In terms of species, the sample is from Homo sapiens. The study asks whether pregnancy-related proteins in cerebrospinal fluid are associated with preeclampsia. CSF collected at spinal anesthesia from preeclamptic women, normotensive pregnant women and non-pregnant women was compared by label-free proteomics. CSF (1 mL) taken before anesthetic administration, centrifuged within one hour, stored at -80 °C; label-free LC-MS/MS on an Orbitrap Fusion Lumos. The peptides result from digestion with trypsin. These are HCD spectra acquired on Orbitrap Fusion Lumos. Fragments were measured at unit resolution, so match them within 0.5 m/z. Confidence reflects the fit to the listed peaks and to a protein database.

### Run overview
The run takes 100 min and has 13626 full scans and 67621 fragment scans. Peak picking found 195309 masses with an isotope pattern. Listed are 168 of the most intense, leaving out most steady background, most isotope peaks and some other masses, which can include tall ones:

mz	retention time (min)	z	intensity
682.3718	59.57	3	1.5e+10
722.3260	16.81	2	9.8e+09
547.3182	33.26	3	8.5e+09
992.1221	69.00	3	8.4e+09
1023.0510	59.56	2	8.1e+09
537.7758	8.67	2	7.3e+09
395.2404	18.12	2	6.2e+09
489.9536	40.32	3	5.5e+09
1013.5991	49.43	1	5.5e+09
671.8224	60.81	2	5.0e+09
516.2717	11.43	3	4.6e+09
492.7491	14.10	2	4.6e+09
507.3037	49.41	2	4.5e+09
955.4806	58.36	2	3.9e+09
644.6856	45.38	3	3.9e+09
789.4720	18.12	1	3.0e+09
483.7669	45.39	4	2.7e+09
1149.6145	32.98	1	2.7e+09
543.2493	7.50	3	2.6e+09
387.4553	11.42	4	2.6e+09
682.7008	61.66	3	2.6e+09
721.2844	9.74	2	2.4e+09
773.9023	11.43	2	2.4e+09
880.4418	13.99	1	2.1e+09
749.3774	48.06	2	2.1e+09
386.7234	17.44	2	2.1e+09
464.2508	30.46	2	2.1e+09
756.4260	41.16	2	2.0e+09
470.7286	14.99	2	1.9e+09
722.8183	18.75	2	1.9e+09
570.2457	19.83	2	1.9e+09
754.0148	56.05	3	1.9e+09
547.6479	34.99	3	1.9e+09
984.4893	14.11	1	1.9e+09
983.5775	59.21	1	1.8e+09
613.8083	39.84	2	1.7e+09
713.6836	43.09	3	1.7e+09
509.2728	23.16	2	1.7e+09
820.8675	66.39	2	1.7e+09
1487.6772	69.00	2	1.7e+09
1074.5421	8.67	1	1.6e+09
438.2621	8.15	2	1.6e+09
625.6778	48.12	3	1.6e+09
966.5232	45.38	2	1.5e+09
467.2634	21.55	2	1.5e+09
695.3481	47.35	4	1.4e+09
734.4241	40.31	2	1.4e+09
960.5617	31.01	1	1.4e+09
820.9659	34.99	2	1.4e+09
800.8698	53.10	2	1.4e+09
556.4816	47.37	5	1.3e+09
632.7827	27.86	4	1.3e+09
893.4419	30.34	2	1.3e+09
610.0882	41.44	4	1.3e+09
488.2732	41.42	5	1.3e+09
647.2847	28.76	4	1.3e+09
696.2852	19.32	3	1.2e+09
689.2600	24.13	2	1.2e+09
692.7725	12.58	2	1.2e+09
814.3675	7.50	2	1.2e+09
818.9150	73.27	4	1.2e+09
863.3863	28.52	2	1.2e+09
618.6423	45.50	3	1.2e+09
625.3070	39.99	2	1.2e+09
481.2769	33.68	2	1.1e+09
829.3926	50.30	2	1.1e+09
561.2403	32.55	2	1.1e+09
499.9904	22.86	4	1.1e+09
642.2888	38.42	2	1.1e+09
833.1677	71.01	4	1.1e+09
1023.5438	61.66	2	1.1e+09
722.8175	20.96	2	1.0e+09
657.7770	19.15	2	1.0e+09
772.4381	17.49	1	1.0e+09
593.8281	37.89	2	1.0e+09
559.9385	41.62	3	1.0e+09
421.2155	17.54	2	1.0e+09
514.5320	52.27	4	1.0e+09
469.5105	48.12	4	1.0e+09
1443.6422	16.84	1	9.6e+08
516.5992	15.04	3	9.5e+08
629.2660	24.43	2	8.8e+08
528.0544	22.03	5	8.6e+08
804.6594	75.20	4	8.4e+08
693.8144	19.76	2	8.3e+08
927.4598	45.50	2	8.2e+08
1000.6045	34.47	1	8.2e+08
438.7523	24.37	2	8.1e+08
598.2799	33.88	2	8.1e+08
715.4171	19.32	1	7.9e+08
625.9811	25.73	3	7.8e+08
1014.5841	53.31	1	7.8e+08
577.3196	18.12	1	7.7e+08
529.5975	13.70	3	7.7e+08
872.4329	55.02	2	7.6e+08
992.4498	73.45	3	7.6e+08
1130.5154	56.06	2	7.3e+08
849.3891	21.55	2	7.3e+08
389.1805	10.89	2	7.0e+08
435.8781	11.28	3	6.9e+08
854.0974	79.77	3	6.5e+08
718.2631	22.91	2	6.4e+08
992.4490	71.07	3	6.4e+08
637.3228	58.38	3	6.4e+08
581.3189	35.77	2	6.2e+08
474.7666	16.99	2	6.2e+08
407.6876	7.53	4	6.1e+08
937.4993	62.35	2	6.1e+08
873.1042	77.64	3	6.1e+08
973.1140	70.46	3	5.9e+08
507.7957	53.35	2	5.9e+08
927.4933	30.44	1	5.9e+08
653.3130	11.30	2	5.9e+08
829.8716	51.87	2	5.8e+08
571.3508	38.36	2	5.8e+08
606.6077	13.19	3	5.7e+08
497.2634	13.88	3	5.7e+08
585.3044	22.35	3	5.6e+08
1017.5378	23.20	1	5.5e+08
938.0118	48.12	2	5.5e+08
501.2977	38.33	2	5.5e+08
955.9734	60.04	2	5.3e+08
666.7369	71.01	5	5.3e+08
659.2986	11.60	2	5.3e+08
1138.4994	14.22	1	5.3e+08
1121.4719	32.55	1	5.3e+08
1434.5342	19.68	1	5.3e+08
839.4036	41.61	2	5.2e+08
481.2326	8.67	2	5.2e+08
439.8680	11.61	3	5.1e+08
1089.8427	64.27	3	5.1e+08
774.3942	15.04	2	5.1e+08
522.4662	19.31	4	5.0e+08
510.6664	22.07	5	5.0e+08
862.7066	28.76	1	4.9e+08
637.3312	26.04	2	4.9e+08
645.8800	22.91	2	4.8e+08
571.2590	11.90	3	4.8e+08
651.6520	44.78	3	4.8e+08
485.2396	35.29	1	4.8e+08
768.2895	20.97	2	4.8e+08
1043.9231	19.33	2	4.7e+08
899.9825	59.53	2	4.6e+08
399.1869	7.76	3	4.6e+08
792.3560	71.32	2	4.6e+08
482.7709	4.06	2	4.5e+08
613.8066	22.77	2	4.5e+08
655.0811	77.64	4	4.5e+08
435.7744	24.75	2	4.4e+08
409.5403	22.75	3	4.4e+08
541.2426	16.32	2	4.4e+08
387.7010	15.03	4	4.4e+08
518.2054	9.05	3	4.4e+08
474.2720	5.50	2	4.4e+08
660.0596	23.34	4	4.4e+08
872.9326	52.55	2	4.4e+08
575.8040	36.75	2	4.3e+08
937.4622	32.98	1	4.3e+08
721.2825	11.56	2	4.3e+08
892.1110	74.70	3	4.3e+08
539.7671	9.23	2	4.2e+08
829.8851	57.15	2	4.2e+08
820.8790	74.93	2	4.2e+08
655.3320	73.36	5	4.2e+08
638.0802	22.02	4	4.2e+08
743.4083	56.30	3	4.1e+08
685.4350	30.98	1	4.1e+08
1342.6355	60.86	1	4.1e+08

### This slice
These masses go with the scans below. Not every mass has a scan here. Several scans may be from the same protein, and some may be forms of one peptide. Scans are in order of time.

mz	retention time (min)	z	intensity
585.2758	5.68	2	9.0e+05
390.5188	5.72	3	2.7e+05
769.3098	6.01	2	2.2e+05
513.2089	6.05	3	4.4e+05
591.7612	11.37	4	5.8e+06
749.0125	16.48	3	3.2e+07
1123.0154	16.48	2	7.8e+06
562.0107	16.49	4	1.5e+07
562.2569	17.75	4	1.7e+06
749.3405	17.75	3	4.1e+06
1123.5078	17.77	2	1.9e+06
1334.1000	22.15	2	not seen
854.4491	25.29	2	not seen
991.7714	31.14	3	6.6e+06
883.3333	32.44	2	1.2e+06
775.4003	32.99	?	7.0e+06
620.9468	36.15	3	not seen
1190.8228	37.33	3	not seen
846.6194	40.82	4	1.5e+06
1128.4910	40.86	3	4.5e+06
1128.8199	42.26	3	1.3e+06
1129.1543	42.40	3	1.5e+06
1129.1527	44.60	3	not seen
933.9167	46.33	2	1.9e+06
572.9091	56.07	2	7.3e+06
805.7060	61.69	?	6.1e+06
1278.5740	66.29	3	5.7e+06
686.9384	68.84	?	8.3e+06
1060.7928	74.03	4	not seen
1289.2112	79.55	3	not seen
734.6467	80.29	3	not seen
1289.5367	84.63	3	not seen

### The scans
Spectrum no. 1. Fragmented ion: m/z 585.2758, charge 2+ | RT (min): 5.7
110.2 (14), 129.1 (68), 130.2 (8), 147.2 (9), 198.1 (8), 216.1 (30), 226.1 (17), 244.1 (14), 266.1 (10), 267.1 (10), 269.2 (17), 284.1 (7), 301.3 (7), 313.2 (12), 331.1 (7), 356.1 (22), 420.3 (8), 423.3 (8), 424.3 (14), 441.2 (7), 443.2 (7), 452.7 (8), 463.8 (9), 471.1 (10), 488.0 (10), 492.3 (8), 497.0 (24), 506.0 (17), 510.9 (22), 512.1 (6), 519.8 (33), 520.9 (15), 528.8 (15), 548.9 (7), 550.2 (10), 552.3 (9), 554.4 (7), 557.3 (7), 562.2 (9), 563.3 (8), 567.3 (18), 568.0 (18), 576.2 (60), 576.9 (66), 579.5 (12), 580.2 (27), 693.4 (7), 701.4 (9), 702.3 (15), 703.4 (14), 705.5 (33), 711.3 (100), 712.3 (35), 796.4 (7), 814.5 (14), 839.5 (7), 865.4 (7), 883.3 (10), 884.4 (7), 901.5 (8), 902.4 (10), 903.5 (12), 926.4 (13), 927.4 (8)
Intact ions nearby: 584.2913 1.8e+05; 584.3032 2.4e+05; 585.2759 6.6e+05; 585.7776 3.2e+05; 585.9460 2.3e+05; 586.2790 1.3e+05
Match: ENSKPEESHL
Assignment confidence: 99%
From: Proenkephalin-A (PENK, P01210)
Labelled peaks:
m/z 110.2: imm(H)
m/z 216.1: a2+
m/z 226.1: b2-H2O+
m/z 244.1: b2+
m/z 269.2: y2+
m/z 313.2: b3-H2O+
m/z 331.1: b3+
m/z 356.1: y3+ or y6++
m/z 420.3: y7++
m/z 441.2: b4-H2O+
m/z 463.8: y8++
m/z 519.8: b9++
m/z 576.2: parent-H2O++
m/z 693.4: y6-H2O+
m/z 711.3: y6+
m/z 712.3: y6+ iso1
m/z 796.4: b7-H2O+
m/z 814.5: b7+
m/z 839.5: y7+
m/z 883.3: b8-H2O+
m/z 901.5: b8+
m/z 926.4: y8+
m/z 927.4: y8+ iso1

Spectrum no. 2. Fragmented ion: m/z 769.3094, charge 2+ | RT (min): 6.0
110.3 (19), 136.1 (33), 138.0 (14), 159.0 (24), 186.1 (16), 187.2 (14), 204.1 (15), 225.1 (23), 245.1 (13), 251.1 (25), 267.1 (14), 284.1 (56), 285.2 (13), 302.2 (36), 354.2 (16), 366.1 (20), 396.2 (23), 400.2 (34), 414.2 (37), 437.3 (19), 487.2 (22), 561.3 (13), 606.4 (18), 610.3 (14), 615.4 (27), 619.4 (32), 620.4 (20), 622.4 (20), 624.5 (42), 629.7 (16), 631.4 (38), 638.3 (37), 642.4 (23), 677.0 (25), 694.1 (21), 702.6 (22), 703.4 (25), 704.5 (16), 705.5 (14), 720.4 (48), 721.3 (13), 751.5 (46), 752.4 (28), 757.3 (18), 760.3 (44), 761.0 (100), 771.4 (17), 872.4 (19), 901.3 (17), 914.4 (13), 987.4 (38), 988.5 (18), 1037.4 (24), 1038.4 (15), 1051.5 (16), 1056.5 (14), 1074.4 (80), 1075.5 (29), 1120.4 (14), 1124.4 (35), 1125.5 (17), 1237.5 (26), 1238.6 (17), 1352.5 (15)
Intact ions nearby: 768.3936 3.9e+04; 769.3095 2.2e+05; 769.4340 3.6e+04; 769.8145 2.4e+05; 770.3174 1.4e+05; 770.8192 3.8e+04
Match: EFHSHEFHSHED
Assignment confidence: 99%
From: Osteopontin (SPP1, P10451)
Labelled peaks:
m/z 110.3: imm(H)
m/z 245.1: y2-H2O+
m/z 396.2: b3-H2O+
m/z 400.2: y3+
m/z 414.2: b3+
m/z 487.2: y4+
m/z 610.3: a5+
m/z 622.4: y10-H2O++
m/z 624.5: y5+
m/z 631.4: y10++
m/z 638.3: b5+
m/z 760.3: parent-H2O++
m/z 771.4: y6+
m/z 914.4: b7+
m/z 1037.4: y8+
m/z 1038.4: y8+ iso1
m/z 1051.5: b8+
m/z 1120.4: b9-H2O+
m/z 1124.4: y9+
m/z 1125.5: y9+ iso1

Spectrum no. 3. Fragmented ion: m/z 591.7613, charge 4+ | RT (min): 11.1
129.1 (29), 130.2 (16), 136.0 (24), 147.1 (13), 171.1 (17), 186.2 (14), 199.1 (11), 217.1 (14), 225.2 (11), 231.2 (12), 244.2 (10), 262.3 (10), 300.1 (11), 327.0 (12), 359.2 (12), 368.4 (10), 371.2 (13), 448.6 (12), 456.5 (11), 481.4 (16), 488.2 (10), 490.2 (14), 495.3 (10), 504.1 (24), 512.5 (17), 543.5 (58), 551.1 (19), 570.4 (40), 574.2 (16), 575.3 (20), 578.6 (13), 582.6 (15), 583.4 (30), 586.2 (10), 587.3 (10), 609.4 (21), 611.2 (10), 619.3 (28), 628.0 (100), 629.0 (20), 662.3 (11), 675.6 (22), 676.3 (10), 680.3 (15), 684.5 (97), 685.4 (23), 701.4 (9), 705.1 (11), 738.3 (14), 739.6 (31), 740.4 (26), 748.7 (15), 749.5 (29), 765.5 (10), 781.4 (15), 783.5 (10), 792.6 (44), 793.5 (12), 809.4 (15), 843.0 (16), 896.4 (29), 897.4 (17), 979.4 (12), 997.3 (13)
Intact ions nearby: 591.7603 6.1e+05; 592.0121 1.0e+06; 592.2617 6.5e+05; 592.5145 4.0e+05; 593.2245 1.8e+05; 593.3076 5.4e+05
Match: GKDSYETSQ[+0.9840]LDDQSAETHSHK
Assignment confidence: 90%
From: Osteopontin (SPP1, P10451)
Labelled peaks:
m/z 136.0: imm(Y)
m/z 147.1: y1+
m/z 186.2: b2+ or y3++
m/z 371.2: y3+
m/z 551.1: b5+
m/z 570.4: y10++
m/z 587.3: parent-H2O++++
m/z 609.4: y5+
m/z 628.0: y11++
m/z 680.3: b6+
m/z 684.5: y12++
m/z 738.3: y6+
m/z 781.4: b7+
m/z 792.6: y14++
m/z 809.4: y7+
m/z 843.0: y15++
m/z 896.4: y8+
m/z 897.4: y8+ iso1
m/z 979.4: b9-H2O+
m/z 997.3: b9+ or b18++

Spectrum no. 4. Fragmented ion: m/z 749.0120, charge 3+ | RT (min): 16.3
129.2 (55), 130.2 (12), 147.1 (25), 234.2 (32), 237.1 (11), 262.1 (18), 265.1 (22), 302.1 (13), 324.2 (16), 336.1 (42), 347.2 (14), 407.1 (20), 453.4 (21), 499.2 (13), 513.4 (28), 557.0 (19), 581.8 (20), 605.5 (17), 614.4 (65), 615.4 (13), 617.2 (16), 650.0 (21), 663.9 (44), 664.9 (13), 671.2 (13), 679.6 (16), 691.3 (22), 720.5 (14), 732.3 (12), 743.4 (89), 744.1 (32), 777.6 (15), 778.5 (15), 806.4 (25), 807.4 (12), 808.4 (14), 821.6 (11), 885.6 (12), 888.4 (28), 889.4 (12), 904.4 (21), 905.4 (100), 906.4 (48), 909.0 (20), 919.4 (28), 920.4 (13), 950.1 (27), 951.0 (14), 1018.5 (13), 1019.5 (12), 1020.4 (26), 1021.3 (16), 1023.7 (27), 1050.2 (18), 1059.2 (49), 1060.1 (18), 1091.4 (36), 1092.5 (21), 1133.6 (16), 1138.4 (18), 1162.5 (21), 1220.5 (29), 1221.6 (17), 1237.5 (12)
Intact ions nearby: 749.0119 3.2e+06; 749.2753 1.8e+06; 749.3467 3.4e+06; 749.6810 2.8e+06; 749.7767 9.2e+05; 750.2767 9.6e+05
Match: KANDESNEHSDVIDSQELSK
Assignment confidence: 99%
From: Osteopontin (SPP1, P10451)
Labelled peaks:
m/z 129.2: y1-H2O+
m/z 147.1: y1+
m/z 234.2: y2+
m/z 347.2: y3+
m/z 453.4: y12+++
m/z 513.4: b9++
m/z 557.0: b10++
m/z 614.4: b11++
m/z 663.9: b12++
m/z 679.6: y12++
m/z 691.3: y6+
m/z 720.5: b13++
m/z 743.4: parent-H2O+++
m/z 806.4: y7+
m/z 807.4: y7+ iso1
m/z 821.6: b15++
m/z 885.6: b16++
m/z 888.4: b8+
m/z 889.4: b8+ iso1
m/z 909.0: y16++
m/z 919.4: y8+
m/z 920.4: y8+ iso1
m/z 950.1: b17++
m/z 1018.5: y9+
m/z 1023.7: y18++
m/z 1050.2: b19++ or y19-H2O++
m/z 1059.2: y19++
m/z 1133.6: y10+
m/z 1220.5: y11+
m/z 1221.6: y11+ iso1

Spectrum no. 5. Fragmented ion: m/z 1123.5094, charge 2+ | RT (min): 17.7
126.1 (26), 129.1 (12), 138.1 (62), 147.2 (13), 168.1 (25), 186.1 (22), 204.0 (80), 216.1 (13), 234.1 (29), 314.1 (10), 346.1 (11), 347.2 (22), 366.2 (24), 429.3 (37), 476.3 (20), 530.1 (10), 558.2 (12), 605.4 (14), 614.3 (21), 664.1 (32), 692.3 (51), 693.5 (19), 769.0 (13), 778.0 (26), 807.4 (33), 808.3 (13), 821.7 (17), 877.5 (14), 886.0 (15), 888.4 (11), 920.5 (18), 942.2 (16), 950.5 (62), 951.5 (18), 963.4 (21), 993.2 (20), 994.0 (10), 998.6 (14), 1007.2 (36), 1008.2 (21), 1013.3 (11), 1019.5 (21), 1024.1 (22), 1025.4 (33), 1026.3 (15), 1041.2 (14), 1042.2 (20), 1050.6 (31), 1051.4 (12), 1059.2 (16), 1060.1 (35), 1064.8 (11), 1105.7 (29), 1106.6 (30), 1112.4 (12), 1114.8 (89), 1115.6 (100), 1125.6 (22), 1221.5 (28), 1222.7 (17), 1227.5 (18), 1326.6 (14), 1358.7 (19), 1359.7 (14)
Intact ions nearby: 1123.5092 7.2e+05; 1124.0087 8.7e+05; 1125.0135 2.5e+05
Against scan 4, the neutral mass is about 0.99 Da heavier. Recurring here: scan 4's b11++, b12++, b16++, b17++, y1+, y2+, y3+ and y18++.
Match: KANDESNEHSDVIDSQ[+0.9840]ELSK
Assignment confidence: 98%
From: Osteopontin (SPP1, P10451)
Labelled peaks:
m/z 129.1: y1-H2O+
m/z 147.2: y1+
m/z 216.1: y2-H2O+
m/z 234.1: y2+
m/z 314.1: b3+
m/z 347.2: y3+
m/z 429.3: b4+
m/z 476.3: y4+
m/z 558.2: b5+
m/z 605.4: y5+
m/z 614.3: b11++
m/z 664.1: b12++
m/z 692.3: y6+
m/z 693.5: y6+ iso1
m/z 778.0: b14++
m/z 807.4: y7+
m/z 808.3: y7+ iso1
m/z 886.0: b16++
m/z 888.4: b8+
m/z 920.5: y8+
m/z 950.5: b17++
m/z 1007.2: b18++
m/z 1019.5: y9+
m/z 1024.1: y18++
m/z 1025.4: b9+
m/z 1026.3: b9+ iso1
m/z 1050.6: b19++ or y19-H2O++
m/z 1112.4: b10+
m/z 1114.8: parent-H2O++
m/z 1221.5: y11+
m/z 1222.7: y11+ iso1
m/z 1227.5: b11+
m/z 1326.6: b12+
m/z 1358.7: y12+
m/z 1359.7: y12+ iso1

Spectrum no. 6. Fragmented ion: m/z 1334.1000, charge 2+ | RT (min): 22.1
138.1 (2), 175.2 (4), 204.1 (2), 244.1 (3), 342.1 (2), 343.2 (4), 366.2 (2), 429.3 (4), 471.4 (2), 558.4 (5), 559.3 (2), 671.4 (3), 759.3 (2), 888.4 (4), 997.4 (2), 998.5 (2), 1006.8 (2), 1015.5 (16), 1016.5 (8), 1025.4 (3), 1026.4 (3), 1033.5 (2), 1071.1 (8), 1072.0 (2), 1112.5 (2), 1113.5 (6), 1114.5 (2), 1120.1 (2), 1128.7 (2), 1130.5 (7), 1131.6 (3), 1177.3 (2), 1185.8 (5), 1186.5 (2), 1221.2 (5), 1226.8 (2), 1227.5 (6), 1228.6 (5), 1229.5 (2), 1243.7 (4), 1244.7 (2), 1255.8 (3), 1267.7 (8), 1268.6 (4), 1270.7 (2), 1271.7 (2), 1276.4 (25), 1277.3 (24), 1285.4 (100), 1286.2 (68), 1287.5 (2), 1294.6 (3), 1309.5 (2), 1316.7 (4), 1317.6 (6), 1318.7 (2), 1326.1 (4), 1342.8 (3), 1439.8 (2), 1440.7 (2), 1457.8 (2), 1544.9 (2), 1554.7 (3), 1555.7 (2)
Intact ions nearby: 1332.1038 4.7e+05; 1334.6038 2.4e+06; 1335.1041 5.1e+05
Against scan 4, the neutral mass is about 422.17 Da heavier. Recurring here: that scan's b8+. Moved by the same mass: that scan's y6+ to 1113.5 (y9+ here), y7+ to 1228.6 (y10+ here).
Match: KANDESNEHSDVIDSQELSKVS[+79.9663]R
Assignment confidence: 95%
From: Osteopontin (SPP1, P10451)
Labelled peaks:
m/z 175.2: y1+
m/z 244.1: y2-H3PO4+
m/z 342.1: y2+
m/z 343.2: y3-H3PO4+
m/z 429.3: b4+
m/z 471.4: y4-H3PO4+
m/z 558.4: y5-H3PO4+
m/z 559.3: y5-H3PO4+ iso1
m/z 759.3: b7+
m/z 888.4: b8+
m/z 997.4: a9+
m/z 1015.5: y9-H3PO4+
m/z 1016.5: y9-H3PO4+ iso1
m/z 1025.4: b9+
m/z 1071.1: y19-H3PO4++
m/z 1112.5: b10+
m/z 1113.5: y9+
m/z 1114.5: y9+ iso1
m/z 1130.5: y10-H3PO4+
m/z 1131.6: y10-H3PO4+ iso1
m/z 1185.8: y21-H3PO4++
m/z 1221.2: y22-H3PO4++
m/z 1227.5: b11+
m/z 1228.6: y10+
m/z 1229.5: y10+ iso1
m/z 1243.7: y11-H3PO4+
m/z 1244.7: y11-H3PO4+ iso1
m/z 1285.4: parent-H3PO4++
m/z 1309.5: b12-NH3+
m/z 1342.8: y12-H3PO4+
m/z 1457.8: y13-H3PO4+
m/z 1544.9: y14-H3PO4+
m/z 1554.7: b14+

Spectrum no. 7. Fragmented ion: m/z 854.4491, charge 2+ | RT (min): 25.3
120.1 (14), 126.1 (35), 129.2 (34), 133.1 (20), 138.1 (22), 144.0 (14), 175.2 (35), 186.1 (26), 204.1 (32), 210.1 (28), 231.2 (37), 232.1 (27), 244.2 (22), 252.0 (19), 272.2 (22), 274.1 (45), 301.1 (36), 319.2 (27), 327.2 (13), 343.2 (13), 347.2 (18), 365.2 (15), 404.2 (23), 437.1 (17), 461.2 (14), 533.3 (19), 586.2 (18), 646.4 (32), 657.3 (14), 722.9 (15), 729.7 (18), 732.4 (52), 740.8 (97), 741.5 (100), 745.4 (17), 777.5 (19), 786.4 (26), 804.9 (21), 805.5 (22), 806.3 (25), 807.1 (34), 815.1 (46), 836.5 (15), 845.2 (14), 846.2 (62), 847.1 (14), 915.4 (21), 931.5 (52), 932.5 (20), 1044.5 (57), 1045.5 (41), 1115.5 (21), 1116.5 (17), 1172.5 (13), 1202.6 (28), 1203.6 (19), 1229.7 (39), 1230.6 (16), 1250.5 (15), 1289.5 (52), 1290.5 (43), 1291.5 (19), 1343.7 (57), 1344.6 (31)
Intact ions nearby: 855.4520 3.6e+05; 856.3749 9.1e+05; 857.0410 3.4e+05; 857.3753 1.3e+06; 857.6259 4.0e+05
Match: VKHNGQIWVLENDR
Assignment confidence: 99%
From: Protein kinase C-binding protein NELL2 (NELL2, Q99435)
Labelled peaks:
m/z 175.2: y1+
m/z 210.1: b2-H2O+
m/z 272.2: y2-H2O+
m/z 347.2: b3-H2O+
m/z 365.2: b3+
m/z 404.2: y3+
m/z 461.2: b4-H2O+
m/z 533.3: y4+
m/z 646.4: y5+
m/z 740.8: y12++
m/z 745.4: y6+
m/z 777.5: b7+
m/z 804.9: y13++
m/z 931.5: y7+
m/z 932.5: y7+ iso1
m/z 1044.5: y8+
m/z 1045.5: y8+ iso1
m/z 1172.5: y9+
m/z 1229.7: y10+
m/z 1230.6: y10+ iso1
m/z 1343.7: y11+
m/z 1344.6: y11+ iso1

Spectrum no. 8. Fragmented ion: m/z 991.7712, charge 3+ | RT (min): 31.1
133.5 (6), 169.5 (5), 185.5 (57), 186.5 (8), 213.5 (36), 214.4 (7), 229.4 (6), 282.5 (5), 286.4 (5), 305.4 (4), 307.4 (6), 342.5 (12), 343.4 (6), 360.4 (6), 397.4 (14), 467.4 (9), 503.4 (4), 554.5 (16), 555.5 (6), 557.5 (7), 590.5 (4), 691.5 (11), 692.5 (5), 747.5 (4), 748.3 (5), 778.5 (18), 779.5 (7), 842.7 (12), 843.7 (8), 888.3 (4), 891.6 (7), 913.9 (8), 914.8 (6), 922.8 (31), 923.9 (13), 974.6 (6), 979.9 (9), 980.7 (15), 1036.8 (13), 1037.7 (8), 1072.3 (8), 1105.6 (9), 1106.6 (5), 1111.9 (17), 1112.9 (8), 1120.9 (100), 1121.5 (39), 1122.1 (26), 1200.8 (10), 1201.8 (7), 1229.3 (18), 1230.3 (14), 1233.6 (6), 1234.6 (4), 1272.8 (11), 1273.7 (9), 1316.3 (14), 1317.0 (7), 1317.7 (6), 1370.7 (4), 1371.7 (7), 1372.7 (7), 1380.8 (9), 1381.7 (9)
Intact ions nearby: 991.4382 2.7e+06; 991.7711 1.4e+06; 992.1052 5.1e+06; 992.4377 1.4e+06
Match: LVESSGC[+57.0215]PALDC[+57.0215]PESHQITLSHSC[+57.0215]C[+57.0215]K selected as M+1
Assignment confidence: 70%
Runners-up: LVESSGC[+57.0215]PALDC[+57.0215]PESHQ[+0.9840]ITLSHSC[+57.0215]C[+57.0215]K (15%)
The 1 Da shift has two readings: isotope or deamidation.
From: Protein kinase C-binding protein NELL2 (NELL2, Q99435)
Labelled peaks (top candidate):
m/z 185.5: a2+
m/z 213.5: b2+
m/z 307.4: y2+
m/z 342.5: b3+
m/z 467.4: y3+
m/z 554.5: y4+
m/z 691.5: y5+
m/z 692.5: y5+ iso1
m/z 778.5: y6+
m/z 779.5: y6+ iso1
m/z 842.7: y14++
m/z 891.6: y7+
m/z 922.8: y15++
m/z 974.6: y8-H2O+
m/z 979.9: y16++
m/z 1036.8: y17++
m/z 1072.3: y18++
m/z 1105.6: y9+
m/z 1106.6: y9+ iso1
m/z 1111.9: y19-H2O++
m/z 1120.9: y19++
m/z 1200.8: y20++
m/z 1229.3: y21++
m/z 1272.8: y22++
m/z 1316.3: y23++
m/z 1380.8: y24++

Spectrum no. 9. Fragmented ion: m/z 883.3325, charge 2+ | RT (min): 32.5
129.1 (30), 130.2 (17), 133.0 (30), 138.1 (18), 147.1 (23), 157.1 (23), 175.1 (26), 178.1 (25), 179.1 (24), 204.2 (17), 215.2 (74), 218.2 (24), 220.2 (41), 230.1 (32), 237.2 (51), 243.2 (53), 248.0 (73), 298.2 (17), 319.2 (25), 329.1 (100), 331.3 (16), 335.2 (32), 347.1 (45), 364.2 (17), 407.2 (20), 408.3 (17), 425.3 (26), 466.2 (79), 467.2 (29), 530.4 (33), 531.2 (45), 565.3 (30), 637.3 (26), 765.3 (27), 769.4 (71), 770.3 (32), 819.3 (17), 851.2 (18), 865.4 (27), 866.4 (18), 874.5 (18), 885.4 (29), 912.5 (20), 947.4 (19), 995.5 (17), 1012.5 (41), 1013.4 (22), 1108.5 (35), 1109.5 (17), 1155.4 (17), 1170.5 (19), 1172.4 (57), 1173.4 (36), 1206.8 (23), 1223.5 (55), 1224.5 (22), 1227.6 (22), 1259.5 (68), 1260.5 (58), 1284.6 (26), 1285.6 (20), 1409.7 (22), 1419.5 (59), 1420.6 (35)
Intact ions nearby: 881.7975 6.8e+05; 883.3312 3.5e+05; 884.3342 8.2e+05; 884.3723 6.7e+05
Match: C[+57.0215]SVC[+57.0215]SC[+57.0215]QN[+0.9840]GFVMC[+57.0215]R
Assignment confidence: 70%
Runners-up: C[+57.0215]SVC[+57.0215]SC[+57.0215]Q[+0.9840]NGFVMC[+57.0215]R (20%)
These differ only in where the modification sits.
From: Protein kinase C-binding protein NELL2 (NELL2, Q99435)
Labelled peaks (top candidate):
m/z 133.0: a1+
m/z 157.1: y1-H2O+
m/z 175.1: y1+
m/z 230.1: b2-H2O+
m/z 248.0: b2+
m/z 319.2: a3+
m/z 329.1: b3-H2O+
m/z 335.2: y2+
m/z 347.1: b3+
m/z 466.2: y3+
m/z 467.2: y3+ iso1
m/z 565.3: y4+
m/z 769.4: y6+
m/z 770.3: y6+ iso1
m/z 874.5: parent-H2O++
m/z 1012.5: y8+
m/z 1013.4: y8+ iso1
m/z 1155.4: y9-NH3+
m/z 1172.4: y9+
m/z 1173.4: y9+ iso1
m/z 1259.5: y10+
m/z 1260.5: y10+ iso1
m/z 1419.5: y11+
m/z 1420.6: y11+ iso1

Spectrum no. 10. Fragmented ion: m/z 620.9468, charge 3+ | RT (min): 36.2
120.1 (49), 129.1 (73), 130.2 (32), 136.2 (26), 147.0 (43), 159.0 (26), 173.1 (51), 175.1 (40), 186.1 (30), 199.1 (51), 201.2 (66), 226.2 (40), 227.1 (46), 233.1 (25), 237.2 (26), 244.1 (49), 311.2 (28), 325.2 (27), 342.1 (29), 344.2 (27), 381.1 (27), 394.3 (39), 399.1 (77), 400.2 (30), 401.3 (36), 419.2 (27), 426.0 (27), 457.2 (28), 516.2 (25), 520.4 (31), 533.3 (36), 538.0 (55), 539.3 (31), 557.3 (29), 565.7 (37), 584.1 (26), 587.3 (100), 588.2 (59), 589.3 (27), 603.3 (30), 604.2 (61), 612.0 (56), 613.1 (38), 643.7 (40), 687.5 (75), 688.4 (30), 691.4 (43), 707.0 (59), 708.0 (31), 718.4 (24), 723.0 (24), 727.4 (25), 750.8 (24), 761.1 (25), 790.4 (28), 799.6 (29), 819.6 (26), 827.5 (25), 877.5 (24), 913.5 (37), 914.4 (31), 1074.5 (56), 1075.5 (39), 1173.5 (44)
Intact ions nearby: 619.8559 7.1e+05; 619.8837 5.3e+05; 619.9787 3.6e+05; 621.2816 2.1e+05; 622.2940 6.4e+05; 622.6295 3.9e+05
Match: EDDGASIVC[+57.0215]SVN[+0.9840]HESLK
Assignment confidence: 75%
From: Cell adhesion molecule 3 (CADM3, Q8N126), if the peptide is right
Labelled peaks:
m/z 129.1: y1-H2O+
m/z 147.0: y1+
m/z 342.1: b3-H2O+
m/z 394.3: b8++
m/z 538.0: y9++
m/z 557.3: b6-H2O+
m/z 587.3: y10++
m/z 643.7: y11++
m/z 687.5: y12++
m/z 723.0: y13++
m/z 827.5: y7+
m/z 1074.5: y9+
m/z 1075.5: y9+ iso1
m/z 1173.5: y10+

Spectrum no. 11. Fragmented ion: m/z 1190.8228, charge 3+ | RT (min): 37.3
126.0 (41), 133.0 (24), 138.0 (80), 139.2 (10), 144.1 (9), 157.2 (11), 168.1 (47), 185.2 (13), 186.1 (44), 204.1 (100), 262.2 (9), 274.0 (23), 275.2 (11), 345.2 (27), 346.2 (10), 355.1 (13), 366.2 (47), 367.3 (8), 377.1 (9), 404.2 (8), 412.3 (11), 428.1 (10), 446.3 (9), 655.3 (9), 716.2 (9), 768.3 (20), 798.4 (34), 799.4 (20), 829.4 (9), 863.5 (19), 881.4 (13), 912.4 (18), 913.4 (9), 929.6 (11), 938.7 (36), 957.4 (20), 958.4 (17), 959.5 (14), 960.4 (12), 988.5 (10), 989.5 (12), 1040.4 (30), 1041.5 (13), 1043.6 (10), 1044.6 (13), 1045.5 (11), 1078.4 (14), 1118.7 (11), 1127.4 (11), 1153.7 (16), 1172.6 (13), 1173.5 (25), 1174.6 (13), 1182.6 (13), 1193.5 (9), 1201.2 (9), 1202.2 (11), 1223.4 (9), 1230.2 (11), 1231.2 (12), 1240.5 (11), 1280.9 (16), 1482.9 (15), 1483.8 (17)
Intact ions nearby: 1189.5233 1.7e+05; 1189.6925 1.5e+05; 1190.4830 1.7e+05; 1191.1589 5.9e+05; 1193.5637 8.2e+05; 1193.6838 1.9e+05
Match: AIC[+57.0215]TC[+57.0215]PSGYTGPAC[+57.0215]SQDVDEC[+57.0215]SLGANPC[+57.0215]EHAGK selected as M+1
Assignment confidence: 85%
Runners-up: AIC[+57.0215]TC[+57.0215]PSGYTGPAC[+57.0215]SQ[+0.9840]DVDEC[+57.0215]SLGANPC[+57.0215]EHAGK (5%)
From: Neurogenic locus notch homolog protein 1 (NOTCH1, P46531)
Labelled peaks (top candidate):
m/z 138.0: y3++
m/z 157.2: a2+
m/z 185.2: b2+
m/z 186.1: y2-H2O+
m/z 204.1: y2+
m/z 275.2: y3+
m/z 345.2: b3+
m/z 412.3: y4+
m/z 428.1: b4-H2O+
m/z 446.3: b4+
m/z 798.4: y7+
m/z 799.4: y7+ iso1
m/z 829.4: b8-H2O+
m/z 863.5: y16-H2O++
m/z 912.4: y8+
m/z 913.4: y8+ iso1
m/z 1040.4: y10+
m/z 1041.5: y10+ iso1
m/z 1153.7: y11+
m/z 1230.2: y23++
m/z 1240.5: y12+
m/z 1280.9: y24++
m/z 1482.9: y28++

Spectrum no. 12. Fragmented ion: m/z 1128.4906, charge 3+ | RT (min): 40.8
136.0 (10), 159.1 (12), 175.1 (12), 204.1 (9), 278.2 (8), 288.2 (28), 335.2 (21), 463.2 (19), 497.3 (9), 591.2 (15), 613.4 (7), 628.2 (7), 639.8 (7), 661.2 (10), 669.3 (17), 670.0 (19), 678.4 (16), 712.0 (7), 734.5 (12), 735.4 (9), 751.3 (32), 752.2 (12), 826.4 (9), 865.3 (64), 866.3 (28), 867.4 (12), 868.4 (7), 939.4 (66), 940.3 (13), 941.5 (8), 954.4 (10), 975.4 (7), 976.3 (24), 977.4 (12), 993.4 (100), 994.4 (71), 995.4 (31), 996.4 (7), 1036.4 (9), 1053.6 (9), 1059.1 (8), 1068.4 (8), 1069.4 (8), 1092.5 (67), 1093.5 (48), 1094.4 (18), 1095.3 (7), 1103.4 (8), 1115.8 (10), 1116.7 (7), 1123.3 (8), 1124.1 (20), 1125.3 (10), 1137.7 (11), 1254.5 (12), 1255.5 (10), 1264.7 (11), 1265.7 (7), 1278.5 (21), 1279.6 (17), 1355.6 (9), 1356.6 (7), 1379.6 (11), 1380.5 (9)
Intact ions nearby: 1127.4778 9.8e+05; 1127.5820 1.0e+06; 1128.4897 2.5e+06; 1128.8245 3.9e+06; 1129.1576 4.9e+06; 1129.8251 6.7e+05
Match: LSSQC[+57.0215]LHQNGETLYNSGDTWVQNC[+57.0215]QQC[+57.0215]R
Assignment confidence: 99%
From: Protein kinase C-binding protein NELL2 (NELL2, Q99435)
Labelled peaks:
m/z 136.0: imm(Y)
m/z 159.1: imm(W)
m/z 175.1: y1+
m/z 288.2: b3+
m/z 335.2: y2+
m/z 463.2: y3+
m/z 497.3: y7++
m/z 591.2: y4+
m/z 639.8: y9++
m/z 678.4: b12++
m/z 751.3: y5+
m/z 752.2: y5+ iso1
m/z 826.4: b7+
m/z 865.3: y6+
m/z 866.3: y6+ iso1
m/z 954.4: b8+
m/z 975.4: y7-H2O+
m/z 976.3: y7-NH3+
m/z 977.4: y7-NH3+ iso1
m/z 993.4: y7+
m/z 994.4: y7+ iso1
m/z 1053.6: b19++
m/z 1068.4: b9+
m/z 1092.5: y8+
m/z 1093.5: y8+ iso1
m/z 1137.7: b20-H2O++
m/z 1254.5: b11+
m/z 1255.5: b11+ iso1
m/z 1278.5: y9+
m/z 1355.6: b12+
m/z 1356.6: b12+ iso1
m/z 1379.6: y10+
m/z 1380.5: y10+ iso1

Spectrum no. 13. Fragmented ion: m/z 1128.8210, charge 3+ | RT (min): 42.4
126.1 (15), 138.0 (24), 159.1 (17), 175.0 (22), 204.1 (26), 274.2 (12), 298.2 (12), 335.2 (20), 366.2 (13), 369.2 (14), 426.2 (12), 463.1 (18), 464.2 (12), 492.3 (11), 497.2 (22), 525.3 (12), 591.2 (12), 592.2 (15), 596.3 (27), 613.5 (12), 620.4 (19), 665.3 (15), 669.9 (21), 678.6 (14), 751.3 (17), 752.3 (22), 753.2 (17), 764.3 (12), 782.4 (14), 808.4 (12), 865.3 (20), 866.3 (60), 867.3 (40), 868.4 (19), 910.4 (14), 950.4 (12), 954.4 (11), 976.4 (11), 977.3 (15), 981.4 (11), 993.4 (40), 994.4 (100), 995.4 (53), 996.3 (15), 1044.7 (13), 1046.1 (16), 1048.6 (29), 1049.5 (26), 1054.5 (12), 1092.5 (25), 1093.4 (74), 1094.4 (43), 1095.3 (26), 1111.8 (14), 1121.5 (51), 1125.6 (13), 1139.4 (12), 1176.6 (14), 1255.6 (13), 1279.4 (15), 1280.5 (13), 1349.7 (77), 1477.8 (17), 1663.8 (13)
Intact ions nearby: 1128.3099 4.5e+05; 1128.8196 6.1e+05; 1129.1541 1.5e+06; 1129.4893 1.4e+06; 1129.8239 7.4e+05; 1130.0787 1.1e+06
Match: LSSQC[+57.0215]LHQNGETLYNSGDTWVQNC[+57.0215]QQ[+0.9840]C[+57.0215]R
Assignment confidence: 30%
Runners-up: LSSQC[+57.0215]LHQNGETLYNSGDTWVQNC[+57.0215]Q[+0.9840]QC[+57.0215]R (30%); LSSQC[+57.0215]LHQNGETLYNSGDTWVQN[+0.9840]C[+57.0215]QQC[+57.0215]R (20%); LSSQC[+57.0215]LHQNGETLYNSGDTWVQ[+0.9840]NC[+57.0215]QQC[+57.0215]R (5%)
These differ only in where the modification sits.
From: Protein kinase C-binding protein NELL2 (NELL2, Q99435)
Labelled peaks (top candidate):
m/z 159.1: imm(W)
m/z 175.0: y1+
m/z 335.2: y2+
m/z 592.2: y4+
m/z 678.6: b12++
m/z 752.3: y5+
m/z 866.3: y6+
m/z 867.3: y6+ iso1
m/z 954.4: b8+
m/z 976.4: y7-H2O+
m/z 977.3: y7-NH3+
m/z 994.4: y7+
m/z 995.4: y7+ iso1
m/z 1093.4: y8+
m/z 1094.4: y8+ iso1
m/z 1121.5: y18-H2O++
m/z 1125.6: b10+
m/z 1279.4: y9+
m/z 1280.5: y9+ iso1

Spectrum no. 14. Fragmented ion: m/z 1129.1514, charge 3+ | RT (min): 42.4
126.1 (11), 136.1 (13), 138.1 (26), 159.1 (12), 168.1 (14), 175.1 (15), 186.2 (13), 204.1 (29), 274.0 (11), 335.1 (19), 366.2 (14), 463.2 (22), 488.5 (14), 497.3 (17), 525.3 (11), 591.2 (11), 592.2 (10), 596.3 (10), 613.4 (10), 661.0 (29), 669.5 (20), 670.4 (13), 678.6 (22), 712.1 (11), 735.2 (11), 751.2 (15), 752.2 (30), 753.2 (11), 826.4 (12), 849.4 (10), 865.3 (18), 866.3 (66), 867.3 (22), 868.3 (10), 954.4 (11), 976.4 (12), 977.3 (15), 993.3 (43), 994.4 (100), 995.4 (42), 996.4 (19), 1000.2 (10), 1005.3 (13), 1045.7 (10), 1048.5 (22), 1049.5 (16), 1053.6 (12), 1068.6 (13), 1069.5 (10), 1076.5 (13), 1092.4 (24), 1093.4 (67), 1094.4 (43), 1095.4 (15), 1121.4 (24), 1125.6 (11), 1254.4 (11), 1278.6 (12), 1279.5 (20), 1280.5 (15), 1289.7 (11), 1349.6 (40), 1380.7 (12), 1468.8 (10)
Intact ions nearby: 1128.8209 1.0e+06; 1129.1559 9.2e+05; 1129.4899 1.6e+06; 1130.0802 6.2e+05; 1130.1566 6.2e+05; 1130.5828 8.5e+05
Match: LSSQC[+57.0215]LHQNGETLYNSGDTWVQNC[+57.0215]Q[+0.9840]QC[+57.0215]R selected as M+1
Assignment confidence: 50%
Runners-up: LSSQC[+57.0215]LHQNGETLYN[+0.9840]SGDTWVQNC[+57.0215]Q[+0.9840]QC[+57.0215]R (15%); LSSQC[+57.0215]LHQNGETLYN[+0.9840]SGDTWVQN[+0.9840]C[+57.0215]QQC[+57.0215]R (5%); LSSQC[+57.0215]LHQN[+0.9840]GETLYNSGDTWVQNC[+57.0215]Q[+0.9840]QC[+57.0215]R (5%)
From: Protein kinase C-binding protein NELL2 (NELL2, Q99435), if the peptide is right
Labelled peaks (top candidate):
m/z 136.1: imm(Y)
m/z 159.1: imm(W)
m/z 168.1: y2++
m/z 175.1: y1+
m/z 335.1: y2+
m/z 463.2: y3+
m/z 592.2: y4+
m/z 735.2: y5-NH3+
m/z 752.2: y5+
m/z 753.2: y5+ iso1
m/z 826.4: b7+
m/z 866.3: y6+
m/z 867.3: y6+ iso1
m/z 954.4: b8+
m/z 976.4: y7-H2O+
m/z 977.3: y7-NH3+
m/z 994.4: y7+
m/z 995.4: y7+ iso1
m/z 1053.6: b19++
m/z 1093.4: y8+
m/z 1094.4: y8+ iso1
m/z 1125.6: b10+
m/z 1254.4: b11+
m/z 1279.5: y9+
m/z 1280.5: y9+ iso1
m/z 1380.7: y10+
m/z 1468.8: b13+

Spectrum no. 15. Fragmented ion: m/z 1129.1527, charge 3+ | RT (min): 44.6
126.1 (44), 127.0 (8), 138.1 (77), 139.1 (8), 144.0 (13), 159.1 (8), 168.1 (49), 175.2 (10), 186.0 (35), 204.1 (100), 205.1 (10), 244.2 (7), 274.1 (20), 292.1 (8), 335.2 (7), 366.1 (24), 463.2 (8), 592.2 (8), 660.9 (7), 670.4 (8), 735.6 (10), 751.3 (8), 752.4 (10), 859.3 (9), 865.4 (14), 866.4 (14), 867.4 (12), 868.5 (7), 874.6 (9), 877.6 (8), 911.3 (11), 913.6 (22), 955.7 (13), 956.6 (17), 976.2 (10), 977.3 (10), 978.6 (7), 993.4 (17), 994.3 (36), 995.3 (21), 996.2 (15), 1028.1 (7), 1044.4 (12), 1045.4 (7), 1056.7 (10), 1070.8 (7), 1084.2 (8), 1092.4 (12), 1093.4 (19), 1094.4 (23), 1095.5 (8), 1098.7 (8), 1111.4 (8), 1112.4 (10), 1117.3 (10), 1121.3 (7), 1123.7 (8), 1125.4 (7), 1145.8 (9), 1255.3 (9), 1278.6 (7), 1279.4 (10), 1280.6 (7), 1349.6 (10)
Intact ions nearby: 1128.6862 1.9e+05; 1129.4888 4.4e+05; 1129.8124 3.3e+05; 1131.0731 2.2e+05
Match: LSSQC[+57.0215]LHQNGETLYNSGDTWVQNC[+57.0215]Q[+0.9840]QC[+57.0215]R selected as M+1
Assignment confidence: 65%
Runners-up: LSSQC[+57.0215]LHQN[+0.9840]GETLYNSGDTWVQNC[+57.0215]Q[+0.9840]QC[+57.0215]R (5%)
From: Protein kinase C-binding protein NELL2 (NELL2, Q99435), if the peptide is right
Labelled peaks (top candidate):
m/z 159.1: imm(W)
m/z 168.1: y2++
m/z 175.2: y1+
m/z 335.2: y2+
m/z 463.2: y3+
m/z 592.2: y4+
m/z 752.4: y5+
m/z 866.4: y6+
m/z 877.6: y14++
m/z 977.3: y7-NH3+
m/z 994.3: y7+
m/z 995.3: y7+ iso1
m/z 1044.4: b19-H2O++
m/z 1093.4: y8+
m/z 1125.4: b10+
m/z 1279.4: y9+
m/z 1280.6: y9+ iso1

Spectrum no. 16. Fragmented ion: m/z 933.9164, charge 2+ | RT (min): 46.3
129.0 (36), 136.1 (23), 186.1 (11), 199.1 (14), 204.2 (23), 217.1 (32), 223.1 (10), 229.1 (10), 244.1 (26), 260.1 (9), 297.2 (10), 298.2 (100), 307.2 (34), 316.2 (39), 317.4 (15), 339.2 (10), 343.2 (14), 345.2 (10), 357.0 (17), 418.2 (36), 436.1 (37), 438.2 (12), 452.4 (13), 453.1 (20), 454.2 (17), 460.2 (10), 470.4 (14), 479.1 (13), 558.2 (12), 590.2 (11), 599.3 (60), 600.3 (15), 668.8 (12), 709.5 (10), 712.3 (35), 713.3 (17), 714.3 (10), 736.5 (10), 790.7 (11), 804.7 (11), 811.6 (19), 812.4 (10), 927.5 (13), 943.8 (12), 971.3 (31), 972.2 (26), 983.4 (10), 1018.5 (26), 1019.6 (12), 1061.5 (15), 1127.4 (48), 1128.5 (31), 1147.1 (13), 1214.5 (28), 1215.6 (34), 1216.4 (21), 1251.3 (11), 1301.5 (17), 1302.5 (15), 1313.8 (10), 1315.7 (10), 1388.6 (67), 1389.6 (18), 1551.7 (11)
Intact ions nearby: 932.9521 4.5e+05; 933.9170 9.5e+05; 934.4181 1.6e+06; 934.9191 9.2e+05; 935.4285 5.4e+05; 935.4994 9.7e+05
Match: N[+0.9840]TVYSSSGVC[+57.0215]VLYEC[+57.0215]K
Assignment confidence: 98%
From: Protein kinase C-binding protein NELL2 (NELL2, Q99435)
Labelled peaks:
m/z 129.0: y1-H2O+
m/z 136.1: imm(Y)
m/z 199.1: b2-H2O+
m/z 217.1: b2+
m/z 298.2: b3-H2O+
m/z 307.2: y2+
m/z 316.2: b3+
m/z 418.2: y3-H2O+
m/z 436.1: y3+
m/z 479.1: b4+
m/z 599.3: y4+
m/z 600.3: y4+ iso1
m/z 712.3: y5+
m/z 713.3: y5+ iso1
m/z 971.3: y7+
m/z 1127.4: y9+
m/z 1128.5: y9+ iso1
m/z 1214.5: y10+
m/z 1301.5: y11+
m/z 1302.5: y11+ iso1
m/z 1388.6: y12+
m/z 1389.6: y12+ iso1
m/z 1551.7: y13+

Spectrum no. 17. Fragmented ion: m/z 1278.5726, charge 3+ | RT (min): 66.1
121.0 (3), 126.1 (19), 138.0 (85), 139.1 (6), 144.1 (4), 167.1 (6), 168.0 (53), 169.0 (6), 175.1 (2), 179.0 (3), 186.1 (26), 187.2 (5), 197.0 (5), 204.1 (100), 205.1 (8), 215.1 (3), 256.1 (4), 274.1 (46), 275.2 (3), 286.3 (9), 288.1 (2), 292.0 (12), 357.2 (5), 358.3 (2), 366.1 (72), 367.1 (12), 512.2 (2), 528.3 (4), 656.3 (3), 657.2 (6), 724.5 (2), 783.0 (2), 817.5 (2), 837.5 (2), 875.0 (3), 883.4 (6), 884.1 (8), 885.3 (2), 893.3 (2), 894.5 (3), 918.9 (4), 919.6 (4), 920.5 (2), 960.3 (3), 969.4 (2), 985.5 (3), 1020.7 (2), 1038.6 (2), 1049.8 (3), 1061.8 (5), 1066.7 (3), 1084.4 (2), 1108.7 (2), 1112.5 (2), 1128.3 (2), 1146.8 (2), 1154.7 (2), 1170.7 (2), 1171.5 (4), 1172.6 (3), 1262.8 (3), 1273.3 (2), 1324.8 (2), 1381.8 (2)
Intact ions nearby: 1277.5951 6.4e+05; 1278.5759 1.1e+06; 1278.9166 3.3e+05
Match: not identified

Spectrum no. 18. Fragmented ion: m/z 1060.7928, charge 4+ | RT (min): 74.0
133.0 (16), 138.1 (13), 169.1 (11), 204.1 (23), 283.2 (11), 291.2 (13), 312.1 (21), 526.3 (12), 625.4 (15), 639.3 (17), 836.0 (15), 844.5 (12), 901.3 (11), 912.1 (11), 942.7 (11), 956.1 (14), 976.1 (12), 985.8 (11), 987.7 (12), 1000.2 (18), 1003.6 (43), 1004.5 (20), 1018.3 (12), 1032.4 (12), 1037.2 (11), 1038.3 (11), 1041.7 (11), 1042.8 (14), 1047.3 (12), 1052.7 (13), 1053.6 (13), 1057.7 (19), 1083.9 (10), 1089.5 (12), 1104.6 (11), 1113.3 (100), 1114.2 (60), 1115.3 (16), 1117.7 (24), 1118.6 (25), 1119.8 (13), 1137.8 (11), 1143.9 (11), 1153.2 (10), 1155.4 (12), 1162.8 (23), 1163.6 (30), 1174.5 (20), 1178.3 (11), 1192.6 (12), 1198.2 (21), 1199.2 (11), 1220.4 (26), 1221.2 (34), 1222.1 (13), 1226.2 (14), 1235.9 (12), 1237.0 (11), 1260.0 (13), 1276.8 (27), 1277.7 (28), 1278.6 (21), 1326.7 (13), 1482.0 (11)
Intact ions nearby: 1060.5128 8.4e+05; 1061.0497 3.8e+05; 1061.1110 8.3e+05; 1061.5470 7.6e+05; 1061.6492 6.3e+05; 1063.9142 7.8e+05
Match: GPDGELHANLLC[+57.0215]PVDVLDVPEGTLPDKQSTEQAIQLLEK selected as M+1
Assignment confidence: 75%
From: Iduronate 2-sulfatase (IDS, P22304), if the peptide is right
Labelled peaks:
m/z 639.3: b12++
m/z 844.5: b16++
m/z 901.3: b17++
m/z 942.7: y8+
m/z 956.1: y26+++
m/z 1041.7: y28+++
m/z 1113.3: y20++
m/z 1117.7: b11+
m/z 1155.4: y31+++
m/z 1162.8: y21++
m/z 1220.4: y22++
m/z 1260.0: y11+
m/z 1276.8: y23++
m/z 1277.7: b12+
m/z 1278.6: b12+ iso1
m/z 1326.7: y24++
m/z 1482.0: y27++ or b28-H2O++

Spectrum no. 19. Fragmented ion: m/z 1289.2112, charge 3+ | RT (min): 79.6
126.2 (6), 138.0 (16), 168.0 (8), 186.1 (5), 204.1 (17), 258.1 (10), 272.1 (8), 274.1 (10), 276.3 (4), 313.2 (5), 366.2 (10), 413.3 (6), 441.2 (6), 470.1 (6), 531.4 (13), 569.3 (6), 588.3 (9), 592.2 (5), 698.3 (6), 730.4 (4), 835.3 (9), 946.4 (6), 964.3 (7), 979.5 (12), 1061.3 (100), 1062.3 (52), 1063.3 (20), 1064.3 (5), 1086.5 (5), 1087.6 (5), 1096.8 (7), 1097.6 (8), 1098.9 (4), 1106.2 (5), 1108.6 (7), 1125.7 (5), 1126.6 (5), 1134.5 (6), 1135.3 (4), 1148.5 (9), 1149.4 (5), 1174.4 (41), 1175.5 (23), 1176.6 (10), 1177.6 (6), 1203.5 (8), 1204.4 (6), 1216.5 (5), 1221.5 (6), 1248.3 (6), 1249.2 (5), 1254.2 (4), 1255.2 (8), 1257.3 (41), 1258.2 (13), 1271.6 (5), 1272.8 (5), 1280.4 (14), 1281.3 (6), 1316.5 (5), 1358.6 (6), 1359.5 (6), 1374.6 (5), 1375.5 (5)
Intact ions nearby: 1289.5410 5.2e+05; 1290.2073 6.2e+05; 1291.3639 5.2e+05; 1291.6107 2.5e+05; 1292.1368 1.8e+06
Match: C[+57.0215]LQGEVDC[+57.0215]WPLPC[+57.0215]PDVEC[+57.0215]EFSILPENEC[+57.0215]C[+57.0215]PR
Assignment confidence: 90%
From: Protein kinase C-binding protein NELL2 (NELL2, Q99435)
Labelled peaks:
m/z 138.0: b2++
m/z 272.1: y2+
m/z 274.1: b2+
m/z 441.2: b4-H2O+
m/z 531.4: y8++
m/z 588.3: b5+
m/z 592.2: y4+
m/z 835.3: y6+
m/z 946.4: y7-H2O+
m/z 964.3: y7+
m/z 1061.3: y8+
m/z 1062.3: y8+ iso1
m/z 1108.6: b18++
m/z 1148.5: b9+
m/z 1149.4: b9+ iso1
m/z 1174.4: y9+
m/z 1175.5: y9+ iso1
m/z 1358.6: b11+
m/z 1374.6: y11+
m/z 1375.5: y11+ iso1

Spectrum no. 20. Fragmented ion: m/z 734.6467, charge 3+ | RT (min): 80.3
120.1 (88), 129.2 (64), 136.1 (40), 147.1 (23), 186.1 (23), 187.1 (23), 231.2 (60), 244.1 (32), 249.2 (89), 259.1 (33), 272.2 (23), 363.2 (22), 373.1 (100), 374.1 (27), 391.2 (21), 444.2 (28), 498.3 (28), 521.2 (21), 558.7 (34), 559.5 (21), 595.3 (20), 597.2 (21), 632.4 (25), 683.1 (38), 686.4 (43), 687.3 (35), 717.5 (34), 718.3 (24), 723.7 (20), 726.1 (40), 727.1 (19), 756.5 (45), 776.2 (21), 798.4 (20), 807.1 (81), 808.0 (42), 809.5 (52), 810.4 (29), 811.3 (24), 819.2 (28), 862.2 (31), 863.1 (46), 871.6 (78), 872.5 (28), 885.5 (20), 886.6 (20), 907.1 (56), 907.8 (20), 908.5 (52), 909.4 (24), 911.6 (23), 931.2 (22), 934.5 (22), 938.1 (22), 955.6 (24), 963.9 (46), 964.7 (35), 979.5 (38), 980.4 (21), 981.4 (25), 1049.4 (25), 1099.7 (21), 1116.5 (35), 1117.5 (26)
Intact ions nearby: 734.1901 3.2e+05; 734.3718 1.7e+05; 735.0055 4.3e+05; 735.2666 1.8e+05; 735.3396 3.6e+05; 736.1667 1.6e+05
Match: unassigned

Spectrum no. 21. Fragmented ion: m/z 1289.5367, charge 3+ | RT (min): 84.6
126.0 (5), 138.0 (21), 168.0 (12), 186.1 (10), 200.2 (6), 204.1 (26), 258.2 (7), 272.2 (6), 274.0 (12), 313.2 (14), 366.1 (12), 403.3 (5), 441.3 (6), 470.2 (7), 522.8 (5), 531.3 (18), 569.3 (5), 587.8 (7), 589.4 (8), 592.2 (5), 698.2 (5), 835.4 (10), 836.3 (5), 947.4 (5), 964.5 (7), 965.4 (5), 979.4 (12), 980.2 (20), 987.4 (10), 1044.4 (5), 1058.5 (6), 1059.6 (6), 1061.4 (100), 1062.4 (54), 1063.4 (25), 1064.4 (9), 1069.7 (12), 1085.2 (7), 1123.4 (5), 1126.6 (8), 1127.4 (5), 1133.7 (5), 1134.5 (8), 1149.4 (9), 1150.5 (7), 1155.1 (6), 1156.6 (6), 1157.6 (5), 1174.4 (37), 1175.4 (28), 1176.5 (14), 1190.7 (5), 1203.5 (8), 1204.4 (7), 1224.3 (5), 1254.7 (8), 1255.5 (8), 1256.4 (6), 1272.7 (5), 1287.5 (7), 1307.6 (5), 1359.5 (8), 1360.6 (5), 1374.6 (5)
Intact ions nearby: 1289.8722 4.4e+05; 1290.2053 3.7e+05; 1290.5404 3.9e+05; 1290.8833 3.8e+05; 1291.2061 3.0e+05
Compared with scan 19, the neutral mass is about 0.98 Da heavier. Recurring here: scan 19's b2+, y2+, y4+, y6+, y8+, y8++, y9+ and y11+.
Match: C[+57.0215]LQ[+0.9840]GEVDC[+57.0215]WPLPC[+57.0215]PDVEC[+57.0215]EFSILPENEC[+57.0215]C[+57.0215]PR
Assignment confidence: 85%
From: Protein kinase C-binding protein NELL2 (NELL2, Q99435)
Labelled peaks:
m/z 272.2: y2+
m/z 274.0: b2+
m/z 403.3: b3+
m/z 531.3: y8++
m/z 587.8: y9++
m/z 589.4: b5+
m/z 592.2: y4+
m/z 835.4: y6+
m/z 836.3: y6+ iso1
m/z 947.4: y7-NH3+
m/z 1044.4: y8-NH3+
m/z 1061.4: y8+
m/z 1062.4: y8+ iso1
m/z 1149.4: b9+
m/z 1150.5: b9+ iso1
m/z 1174.4: y9+
m/z 1175.4: y9+ iso1
m/z 1254.7: y20++
m/z 1287.5: y10+
m/z 1359.5: b11+ or y22++
m/z 1374.6: y11+

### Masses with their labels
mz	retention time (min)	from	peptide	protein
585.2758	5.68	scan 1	ENSKPEESHL	PENK
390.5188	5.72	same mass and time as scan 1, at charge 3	ENSKPEESHL	PENK
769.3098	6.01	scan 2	EFHSHEFHSHED	SPP1
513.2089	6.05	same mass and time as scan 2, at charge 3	EFHSHEFHSHED	SPP1
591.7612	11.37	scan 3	GKDSYETSQ[+0.9840]LDDQSAETHSHK	SPP1
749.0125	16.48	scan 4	KANDESNEHSDVIDSQELSK	SPP1
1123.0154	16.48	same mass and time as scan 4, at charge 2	KANDESNEHSDVIDSQELSK	SPP1
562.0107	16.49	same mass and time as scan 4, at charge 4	KANDESNEHSDVIDSQELSK	SPP1
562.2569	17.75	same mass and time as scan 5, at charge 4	KANDESNEHSDVIDSQ[+0.9840]ELSK	SPP1
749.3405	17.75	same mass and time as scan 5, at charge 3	KANDESNEHSDVIDSQ[+0.9840]ELSK	SPP1
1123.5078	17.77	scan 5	KANDESNEHSDVIDSQ[+0.9840]ELSK	SPP1
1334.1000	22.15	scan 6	KANDESNEHSDVIDSQELSKVS[+79.9663]R	SPP1
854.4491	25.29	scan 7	VKHNGQIWVLENDR	NELL2
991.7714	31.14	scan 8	LVESSGC[+57.0215]PALDC[+57.0215]PESHQITLSHSC[+57.0215]C[+57.0215]K selected as M+1 (uncertain)	NELL2
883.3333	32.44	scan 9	C[+57.0215]SVC[+57.0215]SC[+57.0215]QN[+0.9840]GFVMC[+57.0215]R (site uncertain)	NELL2
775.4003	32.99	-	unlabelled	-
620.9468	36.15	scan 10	EDDGASIVC[+57.0215]SVN[+0.9840]HESLK (uncertain)	CADM3, if the peptide is right
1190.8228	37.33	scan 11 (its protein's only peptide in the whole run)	AIC[+57.0215]TC[+57.0215]PSGYTGPAC[+57.0215]SQDVDEC[+57.0215]SLGANPC[+57.0215]EHAGK selected as M+1 (modification uncertain)	NOTCH1 (rests on one peptide)
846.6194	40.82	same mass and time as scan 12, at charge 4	LSSQC[+57.0215]LHQNGETLYNSGDTWVQNC[+57.0215]QQC[+57.0215]R	NELL2
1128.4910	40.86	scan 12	LSSQC[+57.0215]LHQNGETLYNSGDTWVQNC[+57.0215]QQC[+57.0215]R	NELL2
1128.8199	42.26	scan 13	LSSQC[+57.0215]LHQNGETLYNSGDTWVQNC[+57.0215]QQ[+0.9840]C[+57.0215]R (site uncertain)	NELL2
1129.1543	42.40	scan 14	LSSQC[+57.0215]LHQNGETLYNSGDTWVQNC[+57.0215]Q[+0.9840]QC[+57.0215]R selected as M+1 (uncertain)	NELL2, if the peptide is right
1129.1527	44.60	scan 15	LSSQC[+57.0215]LHQNGETLYNSGDTWVQNC[+57.0215]Q[+0.9840]QC[+57.0215]R selected as M+1 (uncertain)	NELL2, if the peptide is right
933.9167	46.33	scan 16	N[+0.9840]TVYSSSGVC[+57.0215]VLYEC[+57.0215]K	NELL2
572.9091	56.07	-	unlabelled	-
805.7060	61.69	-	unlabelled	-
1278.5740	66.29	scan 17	unlabelled	-
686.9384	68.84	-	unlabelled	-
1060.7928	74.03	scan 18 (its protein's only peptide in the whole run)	GPDGELHANLLC[+57.0215]PVDVLDVPEGTLPDKQSTEQAIQLLEK selected as M+1 (uncertain)	IDS, if the peptide is right (rests on one peptide)
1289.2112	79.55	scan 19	C[+57.0215]LQGEVDC[+57.0215]WPLPC[+57.0215]PDVEC[+57.0215]EFSILPENEC[+57.0215]C[+57.0215]PR	NELL2
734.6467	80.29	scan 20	unlabelled	-
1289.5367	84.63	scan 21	C[+57.0215]LQ[+0.9840]GEVDC[+57.0215]WPLPC[+57.0215]PDVEC[+57.0215]EFSILPENEC[+57.0215]C[+57.0215]PR	NELL2

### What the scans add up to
- Scans 2, 3, 4, 5 and 6: 4 peptides of Osteopontin (SPP1, P10451). These scans cover residues 221-241 and 249-283 of its 314 residues.
- Scans 7, 8, 9, 12, 13, 16, 19 and 21: 6 peptides of Protein kinase C-binding protein NELL2 (NELL2, Q99435). These scans cover residues 347-362, 368-393, 646-673 and 696-754 of its 816 residues. Scans 14 and 15 may belong here too.